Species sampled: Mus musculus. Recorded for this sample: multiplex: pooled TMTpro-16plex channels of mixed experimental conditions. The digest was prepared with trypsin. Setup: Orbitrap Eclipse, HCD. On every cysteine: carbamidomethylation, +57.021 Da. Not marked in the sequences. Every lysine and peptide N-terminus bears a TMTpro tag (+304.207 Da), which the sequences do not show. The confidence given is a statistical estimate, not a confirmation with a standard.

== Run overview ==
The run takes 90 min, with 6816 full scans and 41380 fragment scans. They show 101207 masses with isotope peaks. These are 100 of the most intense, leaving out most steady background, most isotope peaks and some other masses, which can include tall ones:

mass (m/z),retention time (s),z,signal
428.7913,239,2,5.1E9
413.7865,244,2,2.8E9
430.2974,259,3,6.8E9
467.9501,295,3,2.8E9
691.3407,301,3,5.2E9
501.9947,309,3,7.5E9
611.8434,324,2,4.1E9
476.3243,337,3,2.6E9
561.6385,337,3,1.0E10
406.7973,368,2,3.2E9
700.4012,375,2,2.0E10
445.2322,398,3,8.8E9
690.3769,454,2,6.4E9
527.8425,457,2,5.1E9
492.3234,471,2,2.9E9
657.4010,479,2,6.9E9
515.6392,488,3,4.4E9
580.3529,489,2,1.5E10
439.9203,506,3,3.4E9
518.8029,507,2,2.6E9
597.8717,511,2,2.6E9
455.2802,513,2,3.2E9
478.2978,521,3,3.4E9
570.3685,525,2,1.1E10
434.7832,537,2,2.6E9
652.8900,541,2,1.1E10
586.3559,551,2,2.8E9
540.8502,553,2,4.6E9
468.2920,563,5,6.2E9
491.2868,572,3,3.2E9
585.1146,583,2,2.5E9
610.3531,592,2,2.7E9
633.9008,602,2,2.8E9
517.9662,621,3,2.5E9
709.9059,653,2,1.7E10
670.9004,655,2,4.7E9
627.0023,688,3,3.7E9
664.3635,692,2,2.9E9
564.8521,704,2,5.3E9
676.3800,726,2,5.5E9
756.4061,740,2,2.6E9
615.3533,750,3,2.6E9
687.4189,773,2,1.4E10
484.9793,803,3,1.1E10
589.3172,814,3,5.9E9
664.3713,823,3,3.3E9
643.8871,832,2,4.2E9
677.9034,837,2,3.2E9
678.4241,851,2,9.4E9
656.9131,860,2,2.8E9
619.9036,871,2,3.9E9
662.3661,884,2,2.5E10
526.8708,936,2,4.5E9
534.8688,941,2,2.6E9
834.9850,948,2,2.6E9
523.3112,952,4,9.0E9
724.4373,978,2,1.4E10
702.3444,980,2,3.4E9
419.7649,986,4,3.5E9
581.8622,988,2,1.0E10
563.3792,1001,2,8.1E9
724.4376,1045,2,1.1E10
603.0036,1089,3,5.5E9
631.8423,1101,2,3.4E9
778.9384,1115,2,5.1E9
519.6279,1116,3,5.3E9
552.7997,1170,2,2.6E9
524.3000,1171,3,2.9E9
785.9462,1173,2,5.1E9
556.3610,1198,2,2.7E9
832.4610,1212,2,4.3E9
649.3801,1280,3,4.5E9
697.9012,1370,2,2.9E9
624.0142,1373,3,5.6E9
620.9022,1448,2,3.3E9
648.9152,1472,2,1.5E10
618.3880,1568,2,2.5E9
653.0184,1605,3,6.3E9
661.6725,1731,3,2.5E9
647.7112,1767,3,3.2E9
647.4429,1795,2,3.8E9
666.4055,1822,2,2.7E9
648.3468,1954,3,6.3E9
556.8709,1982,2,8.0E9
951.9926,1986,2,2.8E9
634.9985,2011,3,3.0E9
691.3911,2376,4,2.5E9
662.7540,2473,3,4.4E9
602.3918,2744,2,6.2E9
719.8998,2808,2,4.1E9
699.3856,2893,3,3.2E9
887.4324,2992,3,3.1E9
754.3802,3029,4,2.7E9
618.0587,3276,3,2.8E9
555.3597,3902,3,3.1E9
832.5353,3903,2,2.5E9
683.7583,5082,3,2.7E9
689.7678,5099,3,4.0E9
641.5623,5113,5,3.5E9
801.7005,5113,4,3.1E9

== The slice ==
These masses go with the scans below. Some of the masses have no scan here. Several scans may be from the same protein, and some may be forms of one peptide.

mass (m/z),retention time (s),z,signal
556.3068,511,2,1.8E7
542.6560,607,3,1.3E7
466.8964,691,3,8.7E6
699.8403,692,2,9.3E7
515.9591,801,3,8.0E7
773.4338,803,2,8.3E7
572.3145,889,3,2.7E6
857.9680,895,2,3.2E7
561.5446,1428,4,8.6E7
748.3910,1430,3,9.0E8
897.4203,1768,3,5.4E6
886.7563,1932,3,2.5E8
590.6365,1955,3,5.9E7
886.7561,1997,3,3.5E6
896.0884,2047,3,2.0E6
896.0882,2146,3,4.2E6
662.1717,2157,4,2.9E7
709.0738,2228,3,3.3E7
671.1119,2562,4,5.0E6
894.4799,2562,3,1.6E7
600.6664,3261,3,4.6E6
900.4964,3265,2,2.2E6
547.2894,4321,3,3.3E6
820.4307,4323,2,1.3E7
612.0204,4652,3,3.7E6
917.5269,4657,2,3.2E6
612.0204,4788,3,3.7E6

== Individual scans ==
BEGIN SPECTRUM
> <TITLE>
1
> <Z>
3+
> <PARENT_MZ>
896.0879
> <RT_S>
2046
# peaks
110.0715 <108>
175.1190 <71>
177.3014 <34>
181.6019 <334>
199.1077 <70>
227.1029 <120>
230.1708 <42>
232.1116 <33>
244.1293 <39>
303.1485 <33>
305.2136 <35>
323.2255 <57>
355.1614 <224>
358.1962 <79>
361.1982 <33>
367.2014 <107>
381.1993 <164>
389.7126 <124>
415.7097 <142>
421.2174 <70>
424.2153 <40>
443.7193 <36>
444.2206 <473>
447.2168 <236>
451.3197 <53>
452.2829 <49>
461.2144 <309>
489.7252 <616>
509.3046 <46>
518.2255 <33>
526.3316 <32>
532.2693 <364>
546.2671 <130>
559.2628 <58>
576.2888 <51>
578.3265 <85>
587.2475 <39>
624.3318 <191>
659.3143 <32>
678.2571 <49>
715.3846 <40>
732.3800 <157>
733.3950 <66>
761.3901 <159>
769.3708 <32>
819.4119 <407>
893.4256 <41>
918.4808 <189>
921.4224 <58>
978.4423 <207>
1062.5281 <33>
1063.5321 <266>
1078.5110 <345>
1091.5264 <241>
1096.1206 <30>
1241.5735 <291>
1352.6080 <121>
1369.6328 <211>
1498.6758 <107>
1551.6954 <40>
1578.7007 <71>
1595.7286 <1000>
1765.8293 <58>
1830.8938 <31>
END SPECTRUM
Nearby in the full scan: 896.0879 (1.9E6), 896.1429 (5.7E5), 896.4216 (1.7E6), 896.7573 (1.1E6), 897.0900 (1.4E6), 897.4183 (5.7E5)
Plausible peptides:
#1 FGS[Formyl]HCGIPEQYCVSGVNTWR	strong, 90%
Ions assigned: imm(H) at 110.0715, y1 at 175.1190, internal PE-CO at 199.1077, internal PE at 227.1029, internal VSG at 244.1293, cleaved tag at 305.2136, internal PEQ at 355.1614, y2 at 361.1982, b4(2+) at 381.1993, b1 at 452.2829, b5(2+) at 461.2144, b6(2+) at 489.7252, b2 at 509.3046, internal PEQY at 518.2255, b7(2+) at 546.2671, y4-NH3 at 559.2628, y4 at 576.2888, b3 at 624.3318, b9(2+) at 659.3143, internal PEQYC at 678.2571, y6 at 732.3800, a4 at 733.3950, b4 at 761.3901, y7 at 819.4119, a5 at 893.4256, y8 at 918.4808, b5 at 921.4224, b6 at 978.4423, a7 at 1063.5321, y9 at 1078.5110, b7 at 1091.5264, y10 at 1241.5735, y11-NH3 at 1352.6080, y11 at 1369.6328, y12 at 1498.6758, y13-NH3 at 1578.7007, y13 at 1595.7286, y15 at 1765.8293

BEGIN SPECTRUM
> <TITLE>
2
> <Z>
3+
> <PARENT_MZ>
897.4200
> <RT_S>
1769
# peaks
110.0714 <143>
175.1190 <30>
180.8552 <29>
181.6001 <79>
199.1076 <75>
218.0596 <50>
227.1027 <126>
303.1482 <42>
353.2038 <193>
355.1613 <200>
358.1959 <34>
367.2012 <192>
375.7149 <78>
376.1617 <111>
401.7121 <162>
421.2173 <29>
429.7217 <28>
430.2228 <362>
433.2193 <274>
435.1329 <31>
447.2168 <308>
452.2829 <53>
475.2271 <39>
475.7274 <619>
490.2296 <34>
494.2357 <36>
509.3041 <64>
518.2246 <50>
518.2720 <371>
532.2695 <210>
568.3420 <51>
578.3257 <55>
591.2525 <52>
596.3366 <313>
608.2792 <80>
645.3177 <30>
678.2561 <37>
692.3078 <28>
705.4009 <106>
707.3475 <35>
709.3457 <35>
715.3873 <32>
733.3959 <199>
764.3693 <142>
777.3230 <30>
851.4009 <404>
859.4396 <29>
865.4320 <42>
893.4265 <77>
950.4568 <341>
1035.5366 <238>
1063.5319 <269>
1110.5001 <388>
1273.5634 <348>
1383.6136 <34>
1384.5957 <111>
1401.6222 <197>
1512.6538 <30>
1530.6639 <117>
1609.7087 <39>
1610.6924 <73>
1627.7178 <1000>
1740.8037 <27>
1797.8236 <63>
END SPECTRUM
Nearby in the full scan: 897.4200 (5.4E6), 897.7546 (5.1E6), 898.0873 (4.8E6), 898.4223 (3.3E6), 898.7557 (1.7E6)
Relative to scan 1, the neutral mass is about 4.00 Da heavier. The peaks in common include scan 1's b1, b2 and y1.
Plausible peptides:
#1 FGSHCGIPEQYCVSGVNTW[Dioxidation]R	strong, 90%
Ions assigned: imm(H) at 110.0714, y1 at 175.1190, internal PE-CO at 199.1076, internal CG at 218.0596, internal PE at 227.1027, internal PEQ at 355.1613, b4-H2O(2+) at 358.1959, b4(2+) at 367.2012, y2-NH3 at 376.1617, b5(2+) at 447.2168, b1 at 452.2829, b6(2+) at 475.7274, y3 at 494.2357, b2 at 509.3041, internal PEQY at 518.2246, b7(2+) at 532.2695, a3 at 568.3420, b3-H2O at 578.3257, y4-NH3 at 591.2525, b3 at 596.3366, y4 at 608.2792, b9(2+) at 645.3177, internal PEQYC at 678.2561, y11-H2O(2+) at 692.3078, a4 at 705.4009, y5 at 707.3475, b10(2+) at 709.3457, b4-H2O at 715.3873, b4 at 733.3959, y6 at 764.3693, internal PEQYCV at 777.3230, y7 at 851.4009, a5 at 865.4320, b5 at 893.4265, b6 at 950.4568, a7 at 1035.5366, b7 at 1063.5319, y9 at 1110.5001, y10 at 1273.5634, y11-H2O at 1383.6136, y11-NH3 at 1384.5957, y11 at 1401.6222, y12-H2O at 1512.6538, y12 at 1530.6639, y13-H2O at 1609.7087, y13-NH3 at 1610.6924, y13 at 1627.7178, y15 at 1797.8236

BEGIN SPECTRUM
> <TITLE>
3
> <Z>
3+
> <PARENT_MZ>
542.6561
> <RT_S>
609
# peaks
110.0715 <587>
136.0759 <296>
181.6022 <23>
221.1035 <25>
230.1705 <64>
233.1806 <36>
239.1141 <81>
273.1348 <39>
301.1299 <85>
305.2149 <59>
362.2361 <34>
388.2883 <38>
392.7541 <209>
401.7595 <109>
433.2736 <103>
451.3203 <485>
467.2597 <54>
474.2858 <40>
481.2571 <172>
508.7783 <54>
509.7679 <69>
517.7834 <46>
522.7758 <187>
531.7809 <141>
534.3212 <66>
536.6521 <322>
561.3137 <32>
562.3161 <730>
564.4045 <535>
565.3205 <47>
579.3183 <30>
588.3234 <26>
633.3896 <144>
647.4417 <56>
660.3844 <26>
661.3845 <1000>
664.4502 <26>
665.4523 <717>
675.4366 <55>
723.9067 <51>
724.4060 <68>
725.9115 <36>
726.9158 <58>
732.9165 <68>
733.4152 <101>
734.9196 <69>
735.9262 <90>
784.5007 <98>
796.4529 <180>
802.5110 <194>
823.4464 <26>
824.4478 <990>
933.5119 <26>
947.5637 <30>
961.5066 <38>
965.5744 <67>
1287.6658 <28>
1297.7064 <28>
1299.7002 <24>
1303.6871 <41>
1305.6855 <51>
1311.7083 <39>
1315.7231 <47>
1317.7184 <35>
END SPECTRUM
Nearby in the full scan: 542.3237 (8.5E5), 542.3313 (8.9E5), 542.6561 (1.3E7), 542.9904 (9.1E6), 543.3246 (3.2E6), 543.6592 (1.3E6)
Plausible peptides:
#1 GAEVYHTLK	very strong, 99%
Ions assigned: imm(H) at 110.0715, imm(Y) at 136.0759, internal HT-H2O at 221.1035, internal HT at 239.1141, internal YH-CO at 273.1348, internal YH at 301.1299, cleaved tag at 305.2149, b1 at 362.2361, y4-H2O(2+) at 392.7541, y4(2+) at 401.7595, b2 at 433.2736, y1 at 451.3203, y5-H2O(2+) at 474.2858, b6(2+) at 481.2571, b7-H2O(2+) at 522.7758, b7(2+) at 531.7809, a3 at 534.3212, prec-H2O(3+) at 536.6521, b3 at 562.3161, y2 at 564.4045, b8-H2O(2+) at 579.3183, b8(2+) at 588.3234, a4 at 633.3896, y3-H2O at 647.4417, b4 at 661.3845, y3 at 665.4523, y4-H2O at 784.5007, a5 at 796.4529, y4 at 802.5110, b5 at 824.4478, a6 at 933.5119, y5-H2O at 947.5637, b6 at 961.5066, y5 at 965.5744

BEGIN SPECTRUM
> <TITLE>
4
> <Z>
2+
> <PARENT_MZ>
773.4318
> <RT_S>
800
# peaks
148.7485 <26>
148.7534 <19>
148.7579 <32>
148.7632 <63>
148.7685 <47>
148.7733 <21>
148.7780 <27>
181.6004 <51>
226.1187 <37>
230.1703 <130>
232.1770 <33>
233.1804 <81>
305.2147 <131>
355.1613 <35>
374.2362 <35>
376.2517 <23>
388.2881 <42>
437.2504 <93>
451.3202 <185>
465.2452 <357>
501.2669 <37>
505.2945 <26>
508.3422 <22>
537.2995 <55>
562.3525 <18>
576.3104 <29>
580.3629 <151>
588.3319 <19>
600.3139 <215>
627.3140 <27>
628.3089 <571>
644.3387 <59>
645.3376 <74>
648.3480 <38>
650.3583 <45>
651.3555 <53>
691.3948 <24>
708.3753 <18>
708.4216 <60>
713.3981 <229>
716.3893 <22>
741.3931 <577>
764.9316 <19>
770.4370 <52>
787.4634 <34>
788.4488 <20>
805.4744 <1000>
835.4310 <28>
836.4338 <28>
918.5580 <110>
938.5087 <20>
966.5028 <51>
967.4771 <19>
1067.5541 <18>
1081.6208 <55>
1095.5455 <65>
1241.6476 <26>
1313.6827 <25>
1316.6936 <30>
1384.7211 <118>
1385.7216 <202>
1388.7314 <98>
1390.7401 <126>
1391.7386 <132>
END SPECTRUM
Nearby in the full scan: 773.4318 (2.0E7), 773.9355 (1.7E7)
Plausible peptides:
#1 CYLPQEK	very strong, 99%
Ions assigned: internal PQ at 226.1187, cleaved tag at 305.2147, internal PQE at 355.1613, a1 at 437.2504, y1 at 451.3202, b1 at 465.2452, y2-H2O at 562.3525, y2 at 580.3629, a2 at 600.3139, b2 at 628.3089, y3-NH3 at 691.3948, y3 at 708.4216, a3 at 713.3981, b3 at 741.3931, y4-H2O at 787.4634, y4-NH3 at 788.4488, y4 at 805.4744, y5 at 918.5580, a5 at 938.5087, b5 at 966.5028, a6 at 1067.5541, y6 at 1081.6208, b6 at 1095.5455

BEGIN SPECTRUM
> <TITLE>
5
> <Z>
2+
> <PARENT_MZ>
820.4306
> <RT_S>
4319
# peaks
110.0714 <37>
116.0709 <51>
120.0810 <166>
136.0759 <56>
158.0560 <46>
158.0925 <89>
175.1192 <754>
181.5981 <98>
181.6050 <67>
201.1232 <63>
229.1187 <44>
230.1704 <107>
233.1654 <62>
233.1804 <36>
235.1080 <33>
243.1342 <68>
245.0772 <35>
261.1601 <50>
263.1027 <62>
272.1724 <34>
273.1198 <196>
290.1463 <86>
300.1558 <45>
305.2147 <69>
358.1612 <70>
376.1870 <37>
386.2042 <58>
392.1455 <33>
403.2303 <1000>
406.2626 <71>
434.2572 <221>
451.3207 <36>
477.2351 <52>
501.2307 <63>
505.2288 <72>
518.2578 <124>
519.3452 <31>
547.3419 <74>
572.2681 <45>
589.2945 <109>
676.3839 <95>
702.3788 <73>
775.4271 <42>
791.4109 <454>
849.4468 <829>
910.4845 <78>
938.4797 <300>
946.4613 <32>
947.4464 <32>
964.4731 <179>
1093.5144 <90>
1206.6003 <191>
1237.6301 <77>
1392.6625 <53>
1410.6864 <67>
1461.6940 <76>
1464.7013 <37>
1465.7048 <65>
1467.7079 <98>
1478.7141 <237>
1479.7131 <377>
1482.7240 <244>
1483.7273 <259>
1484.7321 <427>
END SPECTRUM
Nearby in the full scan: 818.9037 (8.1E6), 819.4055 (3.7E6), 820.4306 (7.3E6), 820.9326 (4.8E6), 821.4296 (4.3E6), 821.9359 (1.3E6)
Plausible peptides:
#1 ELEDFIADLDR	very strong, 99%
Ions assigned: imm(F) at 120.0810, y1-NH3 at 158.0925, y1 at 175.1192, internal DL-CO at 201.1232, internal DL at 229.1187, internal FI-CO at 233.1654, internal DF-CO at 235.1080, internal LE at 243.1342, internal ED at 245.0772, internal FI at 261.1601, internal DF at 263.1027, y2-NH3 at 273.1198, y2 at 290.1463, internal IAD at 300.1558, cleaved tag at 305.2147, internal LED at 358.1612, internal DFI at 376.1870, y3-NH3 at 386.2042, internal EDF at 392.1455, y3 at 403.2303, a1 at 406.2626, b1 at 434.2572, y4-NH3 at 501.2307, internal LEDF at 505.2288, y4 at 518.2578, a2 at 519.3452, b2 at 547.3419, y5-NH3 at 572.2681, y5 at 589.2945, b3 at 676.3839, y6 at 702.3788, b4 at 791.4109, y7 at 849.4468, a5 at 910.4845, b5 at 938.4797, y8-H2O at 946.4613, y8-NH3 at 947.4464, y8 at 964.4731, y9 at 1093.5144, y10 at 1206.6003, b8 at 1237.6301

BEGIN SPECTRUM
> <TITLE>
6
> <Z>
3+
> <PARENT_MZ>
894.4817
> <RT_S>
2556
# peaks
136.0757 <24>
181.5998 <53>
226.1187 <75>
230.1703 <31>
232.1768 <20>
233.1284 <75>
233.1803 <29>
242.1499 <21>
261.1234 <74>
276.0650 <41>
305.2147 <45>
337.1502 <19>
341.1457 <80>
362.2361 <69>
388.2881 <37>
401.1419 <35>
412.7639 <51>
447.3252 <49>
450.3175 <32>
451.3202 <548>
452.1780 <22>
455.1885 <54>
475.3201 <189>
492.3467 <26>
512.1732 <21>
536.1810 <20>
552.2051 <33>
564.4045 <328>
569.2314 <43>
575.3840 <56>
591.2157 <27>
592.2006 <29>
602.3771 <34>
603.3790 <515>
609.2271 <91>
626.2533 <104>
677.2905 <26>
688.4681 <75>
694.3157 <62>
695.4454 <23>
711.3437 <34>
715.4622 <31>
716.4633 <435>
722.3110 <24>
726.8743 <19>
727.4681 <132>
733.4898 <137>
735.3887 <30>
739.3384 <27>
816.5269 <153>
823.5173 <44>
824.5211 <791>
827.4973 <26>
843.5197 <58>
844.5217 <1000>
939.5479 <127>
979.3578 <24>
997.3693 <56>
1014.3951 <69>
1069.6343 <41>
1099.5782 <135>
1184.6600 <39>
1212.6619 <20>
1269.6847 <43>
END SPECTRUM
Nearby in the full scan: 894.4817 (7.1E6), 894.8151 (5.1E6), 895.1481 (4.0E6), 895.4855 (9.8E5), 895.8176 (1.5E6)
Plausible peptides:
#1 GLQLQPQDNNGLCDPYIK	very strong, 99%
Ions assigned: imm(Y) at 136.0757, internal QP at 226.1187, internal PY-CO at 233.1284, internal LQ at 242.1499, internal PY at 261.1234, internal CD at 276.0650, cleaved tag at 305.2147, internal PQD at 341.1457, b1 at 362.2361, internal DNNG at 401.1419, y4(2+) at 412.7639, a2 at 447.3252, y1 at 451.3202, internal PQDN at 455.1885, b2 at 475.3201, internal CDPY at 536.1810, y2 at 564.4045, internal PQDNN at 569.2314, a3 at 575.3840, b3 at 603.3790, internal PQDNNG at 626.2533, a4 at 688.4681, b4 at 716.4633, y3 at 727.4681, a5 at 816.5269, y4 at 824.5211, b5-NH3 at 827.4973, b5 at 844.5217, y5 at 939.5479, b7 at 1069.6343, y6 at 1099.5782, b8 at 1184.6600, y7 at 1212.6619, y8 at 1269.6847

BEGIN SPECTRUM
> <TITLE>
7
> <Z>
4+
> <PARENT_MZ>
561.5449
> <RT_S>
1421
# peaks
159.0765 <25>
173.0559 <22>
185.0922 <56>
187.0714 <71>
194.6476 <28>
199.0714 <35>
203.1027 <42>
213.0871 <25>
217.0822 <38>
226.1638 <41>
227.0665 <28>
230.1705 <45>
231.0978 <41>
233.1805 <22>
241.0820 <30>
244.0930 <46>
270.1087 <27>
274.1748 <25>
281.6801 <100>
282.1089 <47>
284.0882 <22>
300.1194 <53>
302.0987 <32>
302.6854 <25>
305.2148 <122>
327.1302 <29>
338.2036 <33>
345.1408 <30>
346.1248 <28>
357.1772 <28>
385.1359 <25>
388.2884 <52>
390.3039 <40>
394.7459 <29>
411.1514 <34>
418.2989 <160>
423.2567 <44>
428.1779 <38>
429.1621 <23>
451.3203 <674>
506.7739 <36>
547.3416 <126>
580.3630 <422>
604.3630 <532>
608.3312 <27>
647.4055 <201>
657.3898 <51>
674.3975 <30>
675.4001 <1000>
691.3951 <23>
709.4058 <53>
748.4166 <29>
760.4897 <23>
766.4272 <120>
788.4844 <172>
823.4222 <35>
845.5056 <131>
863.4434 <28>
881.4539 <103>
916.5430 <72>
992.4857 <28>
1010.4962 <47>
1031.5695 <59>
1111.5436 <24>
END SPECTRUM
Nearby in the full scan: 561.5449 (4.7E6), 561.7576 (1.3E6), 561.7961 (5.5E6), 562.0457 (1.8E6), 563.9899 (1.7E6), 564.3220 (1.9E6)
Plausible peptides:
#1 LEGALGADTTEDGEEK	very strong, 99%
Ions assigned: internal EG-CO at 159.0765, internal DG at 173.0559, internal TT-H2O at 185.0922, internal EG at 187.0714, internal DT-H2O at 199.0714, internal TT at 203.1027, internal TE-H2O at 213.0871, internal DT at 217.0822, y1(2+) at 226.1638, internal TE at 231.0978, internal GAD at 244.0930, y2-H2O(2+) at 281.6801, internal EDG-H2O at 284.0882, internal EDG at 302.0987, cleaved tag at 305.2148, internal GADT at 345.1408, internal TED at 346.1248, internal LGAD at 357.1772, a1 at 390.3039, b1 at 418.2989, y1 at 451.3203, b2 at 547.3416, y2 at 580.3630, b3 at 604.3630, a4 at 647.4055, b4-H2O at 657.3898, b4 at 675.4001, y3-H2O at 691.3951, y3 at 709.4058, y4-H2O at 748.4166, a5 at 760.4897, y4 at 766.4272, b5 at 788.4844, b6 at 845.5056, y5-H2O at 863.4434, y5 at 881.4539, b7 at 916.5430, y6-H2O at 992.4857, y6 at 1010.4962, b8 at 1031.5695, y7 at 1111.5436

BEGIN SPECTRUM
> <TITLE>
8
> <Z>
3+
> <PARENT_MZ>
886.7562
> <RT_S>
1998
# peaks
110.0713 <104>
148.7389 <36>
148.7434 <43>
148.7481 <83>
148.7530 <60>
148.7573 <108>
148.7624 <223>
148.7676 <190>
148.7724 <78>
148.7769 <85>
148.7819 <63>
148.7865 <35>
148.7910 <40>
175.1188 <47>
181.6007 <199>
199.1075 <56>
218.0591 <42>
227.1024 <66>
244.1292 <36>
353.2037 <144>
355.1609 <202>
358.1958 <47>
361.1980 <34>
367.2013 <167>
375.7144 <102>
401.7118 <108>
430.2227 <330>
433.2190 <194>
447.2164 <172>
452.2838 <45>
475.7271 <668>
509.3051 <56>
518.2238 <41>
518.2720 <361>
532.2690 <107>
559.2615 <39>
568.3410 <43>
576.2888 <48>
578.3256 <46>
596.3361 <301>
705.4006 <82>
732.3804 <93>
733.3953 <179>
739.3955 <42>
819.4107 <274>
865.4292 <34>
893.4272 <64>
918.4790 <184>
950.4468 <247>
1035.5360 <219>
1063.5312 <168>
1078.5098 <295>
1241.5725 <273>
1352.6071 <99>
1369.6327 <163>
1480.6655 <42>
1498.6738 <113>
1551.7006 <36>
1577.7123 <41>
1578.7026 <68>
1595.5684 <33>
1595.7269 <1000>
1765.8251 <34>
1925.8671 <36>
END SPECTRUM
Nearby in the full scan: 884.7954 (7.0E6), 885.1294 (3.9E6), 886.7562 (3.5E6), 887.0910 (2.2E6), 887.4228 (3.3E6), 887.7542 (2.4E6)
Against scan 1, this peptide measures about 28.00 Da lighter. The peaks in common include that scan's y7, y8, y9, y10, y11, y12, y13 and y15. Shifted by that mass, divided by the ion's charge: scan 1's b3 to 596.3361, b4 to 733.3953, b4(2+) to 367.2013, b5 to 893.4272, b5(2+) to 447.2164.
Plausible peptides:
#1 FGSHCGIPEQYCVSGVNTWR	very strong, 99%
Ions assigned: imm(H) at 110.0713, y1 at 175.1188, internal PE-CO at 199.1075, internal CG at 218.0591, internal PE at 227.1024, internal VSG at 244.1292, internal PEQ at 355.1609, b4-H2O(2+) at 358.1958, y2 at 361.1980, b4(2+) at 367.2013, b5(2+) at 447.2164, b1 at 452.2838, b6(2+) at 475.7271, b2 at 509.3051, internal PEQY at 518.2238, b7(2+) at 532.2690, y4-NH3 at 559.2615, a3 at 568.3410, y4 at 576.2888, b3-H2O at 578.3256, b3 at 596.3361, a4 at 705.4006, y6 at 732.3804, b4 at 733.3953, y7 at 819.4107, a5 at 865.4292, b5 at 893.4272, y8 at 918.4790, b6 at 950.4468, a7 at 1035.5360, b7 at 1063.5312, y9 at 1078.5098, y10 at 1241.5725, y11-NH3 at 1352.6071, y11 at 1369.6327, y12-H2O at 1480.6655, y12 at 1498.6738, y13-H2O at 1577.7123, y13-NH3 at 1578.7026, y13 at 1595.7269, y15 at 1765.8251, y16 at 1925.8671

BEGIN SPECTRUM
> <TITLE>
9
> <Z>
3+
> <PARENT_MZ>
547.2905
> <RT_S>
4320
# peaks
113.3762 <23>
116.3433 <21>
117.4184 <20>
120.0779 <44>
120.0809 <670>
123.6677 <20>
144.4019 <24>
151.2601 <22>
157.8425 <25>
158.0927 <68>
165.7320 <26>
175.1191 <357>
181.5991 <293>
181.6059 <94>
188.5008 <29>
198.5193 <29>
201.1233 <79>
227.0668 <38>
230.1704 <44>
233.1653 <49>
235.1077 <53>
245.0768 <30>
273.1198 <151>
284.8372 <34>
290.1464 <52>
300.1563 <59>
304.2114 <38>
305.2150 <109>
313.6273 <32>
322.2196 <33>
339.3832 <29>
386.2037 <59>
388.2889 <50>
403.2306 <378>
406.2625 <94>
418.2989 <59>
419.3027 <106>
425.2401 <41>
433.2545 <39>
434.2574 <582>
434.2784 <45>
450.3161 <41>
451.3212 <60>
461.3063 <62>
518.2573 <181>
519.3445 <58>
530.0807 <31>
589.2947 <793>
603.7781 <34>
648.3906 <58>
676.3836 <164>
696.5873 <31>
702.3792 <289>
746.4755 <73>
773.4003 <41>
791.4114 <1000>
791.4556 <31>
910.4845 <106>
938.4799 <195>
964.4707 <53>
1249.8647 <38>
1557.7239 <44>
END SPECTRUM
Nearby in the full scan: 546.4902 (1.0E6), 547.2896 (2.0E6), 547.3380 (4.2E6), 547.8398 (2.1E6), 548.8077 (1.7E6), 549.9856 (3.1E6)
The same neutral mass as scan 5, at another charge and at about the same time. Shared peaks include that scan's b5, y1, y2, y3, y4, y5, y6 and y8.
Plausible peptides:
#1 ELEDFIADLDR	very strong, 99%
Ions assigned: imm(F) at 120.0809, y1-NH3 at 158.0927, y1 at 175.1191, internal ED-H2O at 227.0668, internal ED at 245.0768, y2-NH3 at 273.1198, y2 at 290.1464, internal IAD at 300.1563, cleaved tag at 305.2150, y3-NH3 at 386.2037, y3 at 403.2306, a1 at 406.2625, b1 at 434.2574, y4 at 518.2573, a2 at 519.3445, y5 at 589.2947, a3 at 648.3906, b3 at 676.3836, y6 at 702.3792, b4-H2O at 773.4003, b4 at 791.4114, a5 at 910.4845, b5 at 938.4799, y8 at 964.4707

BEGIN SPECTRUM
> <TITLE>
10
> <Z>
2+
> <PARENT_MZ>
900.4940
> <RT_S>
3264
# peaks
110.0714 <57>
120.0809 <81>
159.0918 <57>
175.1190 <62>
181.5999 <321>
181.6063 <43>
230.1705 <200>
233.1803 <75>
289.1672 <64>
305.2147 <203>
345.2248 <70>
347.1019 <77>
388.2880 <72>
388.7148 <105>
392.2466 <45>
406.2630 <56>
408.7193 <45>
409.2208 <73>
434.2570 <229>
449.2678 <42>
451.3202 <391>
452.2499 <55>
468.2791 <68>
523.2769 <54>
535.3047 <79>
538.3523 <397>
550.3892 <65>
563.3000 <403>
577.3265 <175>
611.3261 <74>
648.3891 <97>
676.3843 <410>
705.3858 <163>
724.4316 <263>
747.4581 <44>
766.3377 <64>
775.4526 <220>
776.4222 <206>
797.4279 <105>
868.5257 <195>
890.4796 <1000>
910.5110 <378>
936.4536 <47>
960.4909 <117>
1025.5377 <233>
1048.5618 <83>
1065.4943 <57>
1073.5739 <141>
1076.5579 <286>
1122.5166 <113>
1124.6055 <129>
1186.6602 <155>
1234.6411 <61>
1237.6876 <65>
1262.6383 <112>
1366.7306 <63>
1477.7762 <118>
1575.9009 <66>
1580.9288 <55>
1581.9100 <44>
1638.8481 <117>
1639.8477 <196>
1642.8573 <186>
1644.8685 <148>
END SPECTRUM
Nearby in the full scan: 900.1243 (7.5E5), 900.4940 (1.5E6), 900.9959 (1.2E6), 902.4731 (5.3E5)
Plausible peptides:
#1 EEIVDWWSK	very strong, 99%
Ions assigned: imm(W) at 159.0918, cleaved tag at 305.2147, a1 at 406.2630, b1 at 434.2570, y1 at 451.3202, a2 at 535.3047, y2 at 538.3523, b2 at 563.3000, a3 at 648.3891, b3 at 676.3843, y3 at 724.4316, a4 at 747.4581, b4 at 775.4526, b5 at 890.4796, y4 at 910.5110, y5 at 1025.5377, a6 at 1048.5618, b6 at 1076.5579, y6 at 1124.6055, a7 at 1234.6411, y7 at 1237.6876, b7 at 1262.6383, y8 at 1366.7306

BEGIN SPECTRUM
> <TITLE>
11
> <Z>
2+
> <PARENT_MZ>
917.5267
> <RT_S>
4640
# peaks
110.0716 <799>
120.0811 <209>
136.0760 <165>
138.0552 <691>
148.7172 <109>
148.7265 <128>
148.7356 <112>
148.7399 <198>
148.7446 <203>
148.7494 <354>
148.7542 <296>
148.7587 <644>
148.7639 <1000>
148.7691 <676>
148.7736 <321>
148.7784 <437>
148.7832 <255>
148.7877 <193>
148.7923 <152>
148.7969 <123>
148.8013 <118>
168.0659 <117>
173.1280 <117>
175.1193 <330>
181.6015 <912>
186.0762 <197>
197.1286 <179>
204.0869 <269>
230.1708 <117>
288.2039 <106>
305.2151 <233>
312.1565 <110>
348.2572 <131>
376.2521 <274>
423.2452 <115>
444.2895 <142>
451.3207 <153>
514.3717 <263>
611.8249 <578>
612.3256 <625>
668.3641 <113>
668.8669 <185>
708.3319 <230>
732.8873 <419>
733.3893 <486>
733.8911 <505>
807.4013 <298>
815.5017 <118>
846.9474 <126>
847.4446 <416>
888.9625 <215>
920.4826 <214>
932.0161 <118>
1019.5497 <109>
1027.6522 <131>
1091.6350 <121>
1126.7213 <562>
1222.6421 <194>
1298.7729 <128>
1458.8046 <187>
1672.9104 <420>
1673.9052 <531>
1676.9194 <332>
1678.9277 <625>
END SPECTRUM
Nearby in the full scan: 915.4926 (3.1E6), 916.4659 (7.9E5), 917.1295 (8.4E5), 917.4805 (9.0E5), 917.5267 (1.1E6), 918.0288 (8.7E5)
Plausible peptides:
#1 ACGDVLVTAELILR	very strong, 99%
Ions assigned: y1 at 175.1193, y2 at 288.2039, cleaved tag at 305.2151, a1 at 348.2572, b1 at 376.2521, y4 at 514.3717, b4 at 708.3319, b5 at 807.4013, y7 at 815.5017, b6 at 920.4826, b7 at 1019.5497, y9 at 1027.6522, y10 at 1126.7213, y12 at 1298.7729, y13 at 1458.8046

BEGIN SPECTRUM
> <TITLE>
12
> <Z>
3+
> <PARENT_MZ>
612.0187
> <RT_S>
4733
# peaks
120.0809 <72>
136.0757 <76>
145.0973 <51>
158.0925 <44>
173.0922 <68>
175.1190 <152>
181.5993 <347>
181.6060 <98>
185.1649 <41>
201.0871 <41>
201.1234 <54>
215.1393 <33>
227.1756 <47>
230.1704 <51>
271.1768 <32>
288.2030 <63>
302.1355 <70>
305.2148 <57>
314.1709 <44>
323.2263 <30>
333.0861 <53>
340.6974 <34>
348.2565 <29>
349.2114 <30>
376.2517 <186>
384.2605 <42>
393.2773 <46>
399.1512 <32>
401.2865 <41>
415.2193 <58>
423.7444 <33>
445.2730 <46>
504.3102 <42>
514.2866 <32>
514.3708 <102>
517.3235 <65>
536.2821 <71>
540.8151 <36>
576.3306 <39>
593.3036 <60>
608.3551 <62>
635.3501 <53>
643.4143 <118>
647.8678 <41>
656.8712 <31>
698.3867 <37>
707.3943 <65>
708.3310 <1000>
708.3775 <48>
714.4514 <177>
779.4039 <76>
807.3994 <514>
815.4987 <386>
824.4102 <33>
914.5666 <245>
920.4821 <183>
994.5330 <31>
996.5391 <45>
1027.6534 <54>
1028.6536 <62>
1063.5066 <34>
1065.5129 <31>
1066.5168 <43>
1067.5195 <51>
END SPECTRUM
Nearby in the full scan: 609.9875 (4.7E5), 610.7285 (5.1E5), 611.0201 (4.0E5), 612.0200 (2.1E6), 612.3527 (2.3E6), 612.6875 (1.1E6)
Same neutral mass as scan 11, at another charge, but 2 min later. Shared peaks include scan 11's b4, b5, b6, y1, y2, y4, y7 and y9.
Plausible peptides:
#1 ACGDVLVTAELILR	very strong, 99%
Ions assigned: internal TA-CO at 145.0973, y1-NH3 at 158.0925, internal TA at 173.0922, y1 at 175.1190, internal AE at 201.0871, internal VT at 201.1234, internal LI at 227.1756, y2-NH3 at 271.1768, y2 at 288.2030, internal TAE at 302.1355, cleaved tag at 305.2148, internal AEL at 314.1709, internal CGD at 333.0861, a1 at 348.2565, b1 at 376.2517, y3-NH3 at 384.2605, y3 at 401.2865, internal TAEL at 415.2193, y4 at 514.3708, b2 at 536.2821, b3 at 593.3036, y5 at 643.4143, b4 at 708.3310, y6 at 714.4514, a5 at 779.4039, b5 at 807.3994, y7 at 815.4987, y8 at 914.5666, b6 at 920.4821, y9 at 1027.6534, y9 isotope at 1028.6536

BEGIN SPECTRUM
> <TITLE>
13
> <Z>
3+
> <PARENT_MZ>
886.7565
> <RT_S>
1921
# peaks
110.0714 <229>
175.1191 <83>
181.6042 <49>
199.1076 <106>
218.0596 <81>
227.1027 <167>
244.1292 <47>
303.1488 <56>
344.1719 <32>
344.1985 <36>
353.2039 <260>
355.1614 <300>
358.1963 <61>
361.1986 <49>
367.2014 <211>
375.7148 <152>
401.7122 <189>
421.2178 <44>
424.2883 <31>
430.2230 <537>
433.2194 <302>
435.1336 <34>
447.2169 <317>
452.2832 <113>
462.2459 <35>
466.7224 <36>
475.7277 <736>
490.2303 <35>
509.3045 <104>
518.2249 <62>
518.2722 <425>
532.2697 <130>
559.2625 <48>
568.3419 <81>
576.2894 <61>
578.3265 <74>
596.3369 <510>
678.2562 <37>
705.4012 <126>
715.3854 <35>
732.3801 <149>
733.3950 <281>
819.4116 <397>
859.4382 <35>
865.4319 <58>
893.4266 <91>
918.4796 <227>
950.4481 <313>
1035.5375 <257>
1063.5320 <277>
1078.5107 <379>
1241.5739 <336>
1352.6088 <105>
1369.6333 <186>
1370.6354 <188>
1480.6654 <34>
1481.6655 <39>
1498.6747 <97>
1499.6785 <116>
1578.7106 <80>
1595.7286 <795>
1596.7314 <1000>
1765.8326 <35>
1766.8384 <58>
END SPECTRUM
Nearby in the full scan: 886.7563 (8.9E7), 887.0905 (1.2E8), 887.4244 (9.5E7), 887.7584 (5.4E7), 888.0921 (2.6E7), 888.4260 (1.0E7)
Same precursor as scan 8. Recurring here: that scan's y7, y8, y9, y10, y11, y12, y13 and y15.
Plausible peptides:
#1 FGSHCGIPEQYCVSGVNTWR	very strong, 99%
Ions assigned: imm(H) at 110.0714, y1 at 175.1191, internal PE-CO at 199.1076, internal CG at 218.0596, internal PE at 227.1027, internal VSG at 244.1292, y2-NH3 at 344.1719, internal PEQ at 355.1614, b4-H2O(2+) at 358.1963, y2 at 361.1986, b4(2+) at 367.2014, a1 at 424.2883, b5(2+) at 447.2169, b1 at 452.2832, y3 at 462.2459, b6-H2O(2+) at 466.7224, b6(2+) at 475.7277, b2 at 509.3045, internal PEQY at 518.2249, b7(2+) at 532.2697, y4-NH3 at 559.2625, a3 at 568.3419, y4 at 576.2894, b3-H2O at 578.3265, b3 at 596.3369, internal PEQYC at 678.2562, a4 at 705.4012, b4-H2O at 715.3854, y6 at 732.3801, b4 at 733.3950, y7 at 819.4116, a5 at 865.4319, b5 at 893.4266, y8 at 918.4796, b6 at 950.4481, a7 at 1035.5375, b7 at 1063.5320, y9 at 1078.5107, y10 at 1241.5739, y11-NH3 at 1352.6088, y11 at 1369.6333, y11 isotope at 1370.6354, y12-H2O at 1480.6654, y12-H2O isotope at 1481.6655, y12 at 1498.6747, y12 isotope at 1499.6785, y13-NH3 at 1578.7106, y13 at 1595.7286, y13 isotope at 1596.7314, y15 at 1765.8326, y15 isotope at 1766.8384

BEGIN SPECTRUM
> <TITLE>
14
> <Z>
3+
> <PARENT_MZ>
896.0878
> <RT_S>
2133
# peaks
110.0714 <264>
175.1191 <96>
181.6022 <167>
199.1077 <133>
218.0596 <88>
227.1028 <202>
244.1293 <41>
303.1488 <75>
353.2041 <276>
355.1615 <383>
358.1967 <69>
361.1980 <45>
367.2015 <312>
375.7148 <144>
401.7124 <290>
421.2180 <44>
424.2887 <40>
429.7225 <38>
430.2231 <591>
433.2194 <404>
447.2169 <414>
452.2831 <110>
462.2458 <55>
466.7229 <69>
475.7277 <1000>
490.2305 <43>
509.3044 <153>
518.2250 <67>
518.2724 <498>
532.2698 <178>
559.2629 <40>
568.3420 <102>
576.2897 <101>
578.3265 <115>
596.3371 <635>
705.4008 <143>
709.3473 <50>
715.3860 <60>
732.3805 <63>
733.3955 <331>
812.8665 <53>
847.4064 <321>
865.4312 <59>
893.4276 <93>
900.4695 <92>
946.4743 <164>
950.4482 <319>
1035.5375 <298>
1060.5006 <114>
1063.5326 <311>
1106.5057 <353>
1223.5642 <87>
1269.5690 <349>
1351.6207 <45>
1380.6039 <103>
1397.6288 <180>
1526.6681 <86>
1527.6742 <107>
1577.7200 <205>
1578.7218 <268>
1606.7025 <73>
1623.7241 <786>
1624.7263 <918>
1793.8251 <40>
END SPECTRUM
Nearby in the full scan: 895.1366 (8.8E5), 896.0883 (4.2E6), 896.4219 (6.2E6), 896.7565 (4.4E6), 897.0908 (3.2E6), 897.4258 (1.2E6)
Same precursor as scan 1. A modification may sit on another residue here, which would move the fragments between the two sites. The peaks in common include scan 1's b1, b2, y1, y2, y4 and y6.
Plausible peptides:
#1 FGSHCGIPEQYCVS[Formyl]GVNTWR	strong, 90%
Ions assigned: imm(H) at 110.0714, y1 at 175.1191, internal PE-CO at 199.1077, internal CG at 218.0596, internal PE at 227.1028, internal PEQ at 355.1615, b4-H2O(2+) at 358.1967, y2 at 361.1980, b4(2+) at 367.2015, a1 at 424.2887, b5(2+) at 447.2169, b1 at 452.2831, y3 at 462.2458, b6-H2O(2+) at 466.7229, b6(2+) at 475.7277, b2 at 509.3044, internal PEQY at 518.2250, b7(2+) at 532.2698, y4-NH3 at 559.2629, a3 at 568.3420, y4 at 576.2897, b3-H2O at 578.3265, b3 at 596.3371, a4 at 705.4008, b10(2+) at 709.3473, b4-H2O at 715.3860, y6 at 732.3805, b4 at 733.3955, y7 at 847.4064, a5 at 865.4312, b5 at 893.4276, y8 at 946.4743, b6 at 950.4482, a7 at 1035.5375, b7 at 1063.5326, y9 at 1106.5057, y10 at 1269.5690, y11-NH3 at 1380.6039, y11 at 1397.6288, y12 at 1526.6681, y12 isotope at 1527.6742, y13-NH3 at 1606.7025, y13 at 1623.7241, y13 isotope at 1624.7263, y15 at 1793.8251

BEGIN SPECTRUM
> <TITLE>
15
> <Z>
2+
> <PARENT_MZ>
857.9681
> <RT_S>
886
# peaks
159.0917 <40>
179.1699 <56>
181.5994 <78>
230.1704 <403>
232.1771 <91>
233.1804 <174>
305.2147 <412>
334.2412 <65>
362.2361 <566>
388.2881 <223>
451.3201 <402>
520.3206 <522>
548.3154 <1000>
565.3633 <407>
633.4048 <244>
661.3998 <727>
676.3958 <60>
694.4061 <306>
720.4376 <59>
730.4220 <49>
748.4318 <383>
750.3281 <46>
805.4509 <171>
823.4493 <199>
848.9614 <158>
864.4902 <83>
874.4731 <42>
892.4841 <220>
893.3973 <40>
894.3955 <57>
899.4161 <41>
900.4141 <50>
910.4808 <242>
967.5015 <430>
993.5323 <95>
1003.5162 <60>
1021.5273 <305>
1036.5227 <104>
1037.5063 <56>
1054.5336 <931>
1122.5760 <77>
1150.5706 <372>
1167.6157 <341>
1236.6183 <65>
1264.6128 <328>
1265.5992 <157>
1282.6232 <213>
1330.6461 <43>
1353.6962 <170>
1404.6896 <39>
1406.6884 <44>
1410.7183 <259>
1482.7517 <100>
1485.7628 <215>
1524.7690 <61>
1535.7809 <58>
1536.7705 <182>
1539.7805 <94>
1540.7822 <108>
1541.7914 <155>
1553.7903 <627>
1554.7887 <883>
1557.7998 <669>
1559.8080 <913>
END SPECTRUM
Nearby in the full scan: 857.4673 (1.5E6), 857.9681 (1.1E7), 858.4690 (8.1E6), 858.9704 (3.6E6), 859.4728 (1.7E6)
Plausible peptides:
#1 GWISGSEENK	very strong, 99%
Ions assigned: imm(W) at 159.0917, cleaved tag at 305.2147, a1 at 334.2412, b1 at 362.2361, y1 at 451.3201, a2 at 520.3206, b2 at 548.3154, y2 at 565.3633, a3 at 633.4048, b3 at 661.3998, y3-H2O at 676.3958, y3 at 694.4061, a4 at 720.4376, b4-H2O at 730.4220, b4 at 748.4318, b5 at 805.4509, y4 at 823.4493, prec-H2O(2+) at 848.9614, a6 at 864.4902, b6-H2O at 874.4731, b6 at 892.4841, y5 at 910.4808, y6 at 967.5015, a7 at 993.5323, b7-H2O at 1003.5162, b7 at 1021.5273, y7-H2O at 1036.5227, y7-NH3 at 1037.5063, y7 at 1054.5336, a8 at 1122.5760, b8 at 1150.5706, y8 at 1167.6157, a9 at 1236.6183, b9 at 1264.6128, y9 at 1353.6962

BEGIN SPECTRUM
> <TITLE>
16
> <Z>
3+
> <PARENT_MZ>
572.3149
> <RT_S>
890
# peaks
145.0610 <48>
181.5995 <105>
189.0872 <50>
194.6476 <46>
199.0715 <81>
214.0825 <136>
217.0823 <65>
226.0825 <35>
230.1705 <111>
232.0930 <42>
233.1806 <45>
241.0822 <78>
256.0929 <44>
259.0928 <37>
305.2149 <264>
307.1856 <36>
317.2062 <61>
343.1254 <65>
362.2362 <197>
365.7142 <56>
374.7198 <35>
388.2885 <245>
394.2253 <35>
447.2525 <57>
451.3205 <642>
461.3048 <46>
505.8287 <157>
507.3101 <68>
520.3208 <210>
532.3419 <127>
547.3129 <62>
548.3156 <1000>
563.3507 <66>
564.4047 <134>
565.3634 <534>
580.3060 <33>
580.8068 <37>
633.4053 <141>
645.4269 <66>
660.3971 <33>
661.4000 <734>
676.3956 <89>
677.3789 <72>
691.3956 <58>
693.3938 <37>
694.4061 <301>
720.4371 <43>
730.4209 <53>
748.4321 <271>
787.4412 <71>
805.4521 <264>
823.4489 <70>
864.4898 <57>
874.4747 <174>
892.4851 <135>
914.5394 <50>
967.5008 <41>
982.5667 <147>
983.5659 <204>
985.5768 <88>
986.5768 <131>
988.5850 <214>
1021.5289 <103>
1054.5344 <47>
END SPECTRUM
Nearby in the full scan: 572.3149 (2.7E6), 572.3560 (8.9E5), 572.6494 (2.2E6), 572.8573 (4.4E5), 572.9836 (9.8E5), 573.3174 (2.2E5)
Same neutral mass as scan 15, in a different charge state and at about the same time. Shared peaks include that scan's b6, b7, y1, y2, y3, y4, y6 and y7.
Plausible peptides:
#1 GWISGSEENK	very strong, 99%
Ions assigned: internal SG at 145.0610, internal SE-CO at 189.0872, internal SE-H2O at 199.0715, internal SGS-H2O at 214.0825, internal SE at 217.0823, internal SGS at 232.0930, internal EE-H2O at 241.0822, internal EE at 259.0928, cleaved tag at 305.2149, b1 at 362.2362, y1 at 451.3205, a2 at 520.3208, b2 at 548.3156, y2 at 565.3634, a3 at 633.4053, b3 at 661.4000, y3-H2O at 676.3956, y3-NH3 at 677.3789, y3 at 694.4061, a4 at 720.4371, b4-H2O at 730.4209, b4 at 748.4321, b5-H2O at 787.4412, b5 at 805.4521, y4 at 823.4489, a6 at 864.4898, b6-H2O at 874.4747, b6 at 892.4851, y6 at 967.5008, b7 at 1021.5289, y7 at 1054.5344

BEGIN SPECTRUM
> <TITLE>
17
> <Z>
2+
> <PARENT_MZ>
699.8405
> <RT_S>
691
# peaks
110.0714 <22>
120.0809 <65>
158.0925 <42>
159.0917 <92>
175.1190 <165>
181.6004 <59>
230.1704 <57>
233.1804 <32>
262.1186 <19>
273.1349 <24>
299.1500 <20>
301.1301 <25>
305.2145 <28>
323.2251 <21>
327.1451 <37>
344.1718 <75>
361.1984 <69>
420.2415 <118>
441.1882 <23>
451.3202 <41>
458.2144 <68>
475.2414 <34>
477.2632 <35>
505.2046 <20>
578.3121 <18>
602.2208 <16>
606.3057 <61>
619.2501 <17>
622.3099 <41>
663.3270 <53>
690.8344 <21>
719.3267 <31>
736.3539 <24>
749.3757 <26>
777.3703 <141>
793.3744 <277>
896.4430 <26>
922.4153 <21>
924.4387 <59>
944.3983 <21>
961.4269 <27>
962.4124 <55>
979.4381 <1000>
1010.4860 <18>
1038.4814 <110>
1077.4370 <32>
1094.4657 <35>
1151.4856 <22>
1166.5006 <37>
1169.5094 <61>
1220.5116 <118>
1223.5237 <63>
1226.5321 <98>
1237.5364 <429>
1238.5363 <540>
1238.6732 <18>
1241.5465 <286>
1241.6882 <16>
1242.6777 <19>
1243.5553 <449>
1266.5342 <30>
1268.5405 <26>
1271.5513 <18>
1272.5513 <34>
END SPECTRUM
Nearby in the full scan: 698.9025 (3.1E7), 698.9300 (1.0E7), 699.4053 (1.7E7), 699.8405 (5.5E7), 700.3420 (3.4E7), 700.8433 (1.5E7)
Plausible peptides:
#1 DGEGNFNWR	very strong, 99%
Ions assigned: imm(F) at 120.0809, y1-NH3 at 158.0925, imm(W) at 159.0917, y1 at 175.1190, internal NF at 262.1186, internal NW-CO at 273.1349, internal NW at 301.1301, cleaved tag at 305.2145, y2-NH3 at 344.1718, y2 at 361.1984, b1 at 420.2415, y3-NH3 at 458.2144, y3 at 475.2414, b2 at 477.2632, a3 at 578.3121, b3 at 606.3057, y4 at 622.3099, b4 at 663.3270, prec-H2O(2+) at 690.8344, y5-NH3 at 719.3267, y5 at 736.3539, a5 at 749.3757, b5 at 777.3703, y6 at 793.3744, a6 at 896.4430, y7 at 922.4153, b6 at 924.4387, y8-H2O at 961.4269, y8-NH3 at 962.4124, y8 at 979.4381, a7 at 1010.4860, b7 at 1038.4814

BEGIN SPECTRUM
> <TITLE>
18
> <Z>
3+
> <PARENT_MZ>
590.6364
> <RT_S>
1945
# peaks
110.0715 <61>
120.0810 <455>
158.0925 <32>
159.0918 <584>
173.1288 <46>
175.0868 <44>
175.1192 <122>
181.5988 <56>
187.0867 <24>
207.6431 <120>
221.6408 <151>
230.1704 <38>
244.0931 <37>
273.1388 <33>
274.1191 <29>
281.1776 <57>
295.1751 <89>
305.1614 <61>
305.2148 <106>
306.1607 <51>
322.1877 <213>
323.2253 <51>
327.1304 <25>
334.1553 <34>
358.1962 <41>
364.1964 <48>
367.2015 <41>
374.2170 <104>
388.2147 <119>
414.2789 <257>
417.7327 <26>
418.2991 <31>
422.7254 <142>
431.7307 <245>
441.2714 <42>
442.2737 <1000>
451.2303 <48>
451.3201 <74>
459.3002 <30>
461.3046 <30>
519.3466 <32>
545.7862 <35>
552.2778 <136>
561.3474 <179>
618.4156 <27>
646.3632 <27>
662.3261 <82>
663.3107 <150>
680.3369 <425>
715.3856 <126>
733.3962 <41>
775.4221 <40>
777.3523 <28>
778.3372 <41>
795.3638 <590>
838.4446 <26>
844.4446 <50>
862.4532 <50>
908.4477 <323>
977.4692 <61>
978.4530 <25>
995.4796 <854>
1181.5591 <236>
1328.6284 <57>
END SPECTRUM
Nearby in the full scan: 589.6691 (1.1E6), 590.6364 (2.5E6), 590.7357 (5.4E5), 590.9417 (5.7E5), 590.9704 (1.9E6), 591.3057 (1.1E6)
Plausible peptides:
#1 HFWSIDQTEFR	very strong, 99%
Ions assigned: imm(H) at 110.0715, imm(F) at 120.0810, y1-NH3 at 158.0925, imm(W) at 159.0918, y1 at 175.1192, b1(2+) at 221.6408, internal DQ at 244.0931, internal WS at 274.1191, b2(2+) at 295.1751, y2-NH3 at 305.1614, cleaved tag at 305.2148, internal FW-CO at 306.1607, y2 at 322.1877, internal FW at 334.1553, b3(2+) at 388.2147, a1 at 414.2789, b4-H2O(2+) at 422.7254, b4(2+) at 431.7307, b1 at 442.2737, y3 at 451.2303, b6(2+) at 545.7862, y4 at 552.2778, a2 at 561.3474, y5-H2O at 662.3261, y5-NH3 at 663.3107, y5 at 680.3369, b3 at 775.4221, y6-H2O at 777.3523, y6-NH3 at 778.3372, y6 at 795.3638, b4-H2O at 844.4446, b4 at 862.4532, y7 at 908.4477, y8-H2O at 977.4692, y8-NH3 at 978.4530, y8 at 995.4796, y9 at 1181.5591, y10 at 1328.6284

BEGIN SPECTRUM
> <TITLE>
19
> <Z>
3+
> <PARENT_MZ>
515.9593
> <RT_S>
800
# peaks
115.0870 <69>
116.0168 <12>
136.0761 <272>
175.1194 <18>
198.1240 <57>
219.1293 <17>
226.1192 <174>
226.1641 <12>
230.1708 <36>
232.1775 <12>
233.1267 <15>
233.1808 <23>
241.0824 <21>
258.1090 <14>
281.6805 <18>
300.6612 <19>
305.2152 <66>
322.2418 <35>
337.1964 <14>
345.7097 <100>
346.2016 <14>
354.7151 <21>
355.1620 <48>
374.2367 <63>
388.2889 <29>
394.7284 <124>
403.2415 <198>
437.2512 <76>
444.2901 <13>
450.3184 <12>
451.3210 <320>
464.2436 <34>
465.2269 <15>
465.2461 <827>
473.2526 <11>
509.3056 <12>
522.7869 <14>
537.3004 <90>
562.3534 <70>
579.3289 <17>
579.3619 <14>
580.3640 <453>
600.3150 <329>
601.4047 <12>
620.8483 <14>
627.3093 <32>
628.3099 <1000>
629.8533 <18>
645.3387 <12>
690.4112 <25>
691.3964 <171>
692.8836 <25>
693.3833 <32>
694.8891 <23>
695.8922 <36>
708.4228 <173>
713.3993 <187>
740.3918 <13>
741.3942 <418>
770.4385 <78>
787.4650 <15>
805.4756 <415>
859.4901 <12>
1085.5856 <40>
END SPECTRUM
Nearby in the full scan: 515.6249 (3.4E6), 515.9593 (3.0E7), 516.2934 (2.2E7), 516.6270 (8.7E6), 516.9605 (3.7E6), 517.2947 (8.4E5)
Same neutral mass as scan 4, in a different charge state and at about the same time. Shared peaks include scan 4's b1, b2, b3, y1, y2, y3 and y4.
Plausible peptides:
#1 CYLPQEK	very strong, 99%
Ions assigned: imm(Y) at 136.0761, internal PQ-CO at 198.1240, internal PQ at 226.1192, y1(2+) at 226.1641, internal QE at 258.1090, y2-H2O(2+) at 281.6805, cleaved tag at 305.2152, y3-H2O(2+) at 345.7097, y3-NH3(2+) at 346.2016, y3(2+) at 354.7151, internal PQE at 355.1620, y4-NH3(2+) at 394.7284, y4(2+) at 403.2415, a1 at 437.2512, y1 at 451.3210, b1 at 465.2461, y2-H2O at 562.3534, y2 at 580.3640, a2 at 600.3150, b2 at 628.3099, y3-H2O at 690.4112, y3-NH3 at 691.3964, y3 at 708.4228, a3 at 713.3993, b3 at 741.3942, y4-H2O at 787.4650, y4 at 805.4756

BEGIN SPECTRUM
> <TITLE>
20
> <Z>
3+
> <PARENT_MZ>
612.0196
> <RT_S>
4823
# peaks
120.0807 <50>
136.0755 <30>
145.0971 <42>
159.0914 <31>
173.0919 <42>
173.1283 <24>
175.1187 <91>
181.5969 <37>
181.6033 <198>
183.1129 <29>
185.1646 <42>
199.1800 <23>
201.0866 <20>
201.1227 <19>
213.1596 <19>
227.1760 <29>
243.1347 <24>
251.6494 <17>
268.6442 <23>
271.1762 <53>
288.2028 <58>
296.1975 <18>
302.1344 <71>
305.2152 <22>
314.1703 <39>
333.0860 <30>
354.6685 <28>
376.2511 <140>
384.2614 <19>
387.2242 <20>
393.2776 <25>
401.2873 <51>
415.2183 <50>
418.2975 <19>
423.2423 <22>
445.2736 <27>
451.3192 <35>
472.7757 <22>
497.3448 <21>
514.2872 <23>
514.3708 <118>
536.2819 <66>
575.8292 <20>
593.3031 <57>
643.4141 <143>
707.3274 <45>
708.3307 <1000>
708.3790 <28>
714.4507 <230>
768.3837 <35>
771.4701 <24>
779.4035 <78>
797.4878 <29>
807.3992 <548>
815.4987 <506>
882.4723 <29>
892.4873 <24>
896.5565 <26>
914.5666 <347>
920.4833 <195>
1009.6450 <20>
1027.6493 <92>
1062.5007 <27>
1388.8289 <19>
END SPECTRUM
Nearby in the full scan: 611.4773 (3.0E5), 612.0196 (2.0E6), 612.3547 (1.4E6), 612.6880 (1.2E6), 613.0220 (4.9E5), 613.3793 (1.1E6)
The same neutral mass as scan 11, in a different charge state, but 3 min later. Shared peaks include that scan's b4, b5, b6, y1, y2, y4, y7 and y9.
Plausible peptides:
#1 ACGDVLVTAELILR	very strong, 99%
Ions assigned: internal TA-CO at 145.0971, internal TA at 173.0919, internal VT-CO at 173.1283, y1 at 175.1187, internal VT-H2O at 183.1129, internal VL-CO at 185.1646, internal LI-CO at 199.1800, internal AE at 201.0866, internal VT at 201.1227, internal VL at 213.1596, internal LI at 227.1760, internal EL at 243.1347, y2-NH3 at 271.1762, y2 at 288.2028, internal TAE at 302.1344, cleaved tag at 305.2152, internal AEL at 314.1703, internal CGD at 333.0860, b1 at 376.2511, y3-NH3 at 384.2614, y3 at 401.2873, internal TAEL at 415.2183, y4-NH3 at 497.3448, y4 at 514.3708, b2 at 536.2819, b3 at 593.3031, y5 at 643.4141, b4 at 708.3307, y6 at 714.4507, a5 at 779.4035, y7-H2O at 797.4878, b5 at 807.3992, y7 at 815.4987, a6 at 892.4873, y8-H2O at 896.5565, y8 at 914.5666, b6 at 920.4833, y9-H2O at 1009.6450, y9 at 1027.6493

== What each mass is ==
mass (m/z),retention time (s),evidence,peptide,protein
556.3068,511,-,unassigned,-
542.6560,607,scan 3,GAEVYHTLK,Eno2
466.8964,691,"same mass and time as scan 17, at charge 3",DGEGNFNWR,Myof
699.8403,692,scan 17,DGEGNFNWR,Myof
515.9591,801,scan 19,CYLPQEK,Myof
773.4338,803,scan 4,CYLPQEK,Myof
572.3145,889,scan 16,GWISGSEENK,Myof
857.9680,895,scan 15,GWISGSEENK,Myof
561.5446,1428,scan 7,LEGALGADTTEDGEEK,Myof
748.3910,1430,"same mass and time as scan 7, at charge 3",LEGALGADTTEDGEEK,Myof
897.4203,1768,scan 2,FGSHCGIPEQYCVSGVNTW[Dioxidation]R,Myof
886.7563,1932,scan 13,FGSHCGIPEQYCVSGVNTWR,Myof
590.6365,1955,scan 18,HFWSIDQTEFR,Myof
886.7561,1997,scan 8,FGSHCGIPEQYCVSGVNTWR,Myof
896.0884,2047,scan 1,FGS[Formyl]HCGIPEQYCVSGVNTWR,Myof
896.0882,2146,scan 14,FGSHCGIPEQYCVS[Formyl]GVNTWR,Myof
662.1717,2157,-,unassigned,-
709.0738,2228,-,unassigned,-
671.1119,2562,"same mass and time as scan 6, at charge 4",GLQLQPQDNNGLCDPYIK,Myof
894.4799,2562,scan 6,GLQLQPQDNNGLCDPYIK,Myof
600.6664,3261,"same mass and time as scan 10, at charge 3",EEIVDWWSK,Myof
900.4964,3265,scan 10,EEIVDWWSK,Myof
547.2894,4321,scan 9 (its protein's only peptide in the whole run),ELEDFIADLDR,Rgcc (rests on one peptide)
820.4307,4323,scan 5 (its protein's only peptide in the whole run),ELEDFIADLDR,Rgcc (rests on one peptide)
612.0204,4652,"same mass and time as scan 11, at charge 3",ACGDVLVTAELILR,Myof
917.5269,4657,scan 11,ACGDVLVTAELILR,Myof
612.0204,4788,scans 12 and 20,ACGDVLVTAELILR,Myof

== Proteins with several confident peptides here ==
- Scans 1, 2, 4, 6, 7, 8, 10, 11, 12, 13, 14, 15, 16, 17, 18, 19 and 20: 9 peptides of Myoferlin (Myof, Q69ZN7). These scans cover residues 1081-1096, 1246-1259, 1435-1443, 1549-1566, 1597-1603, 1636-1655, 1806-1815, 1826-1834 and 1855-1865 of its 2048 residues.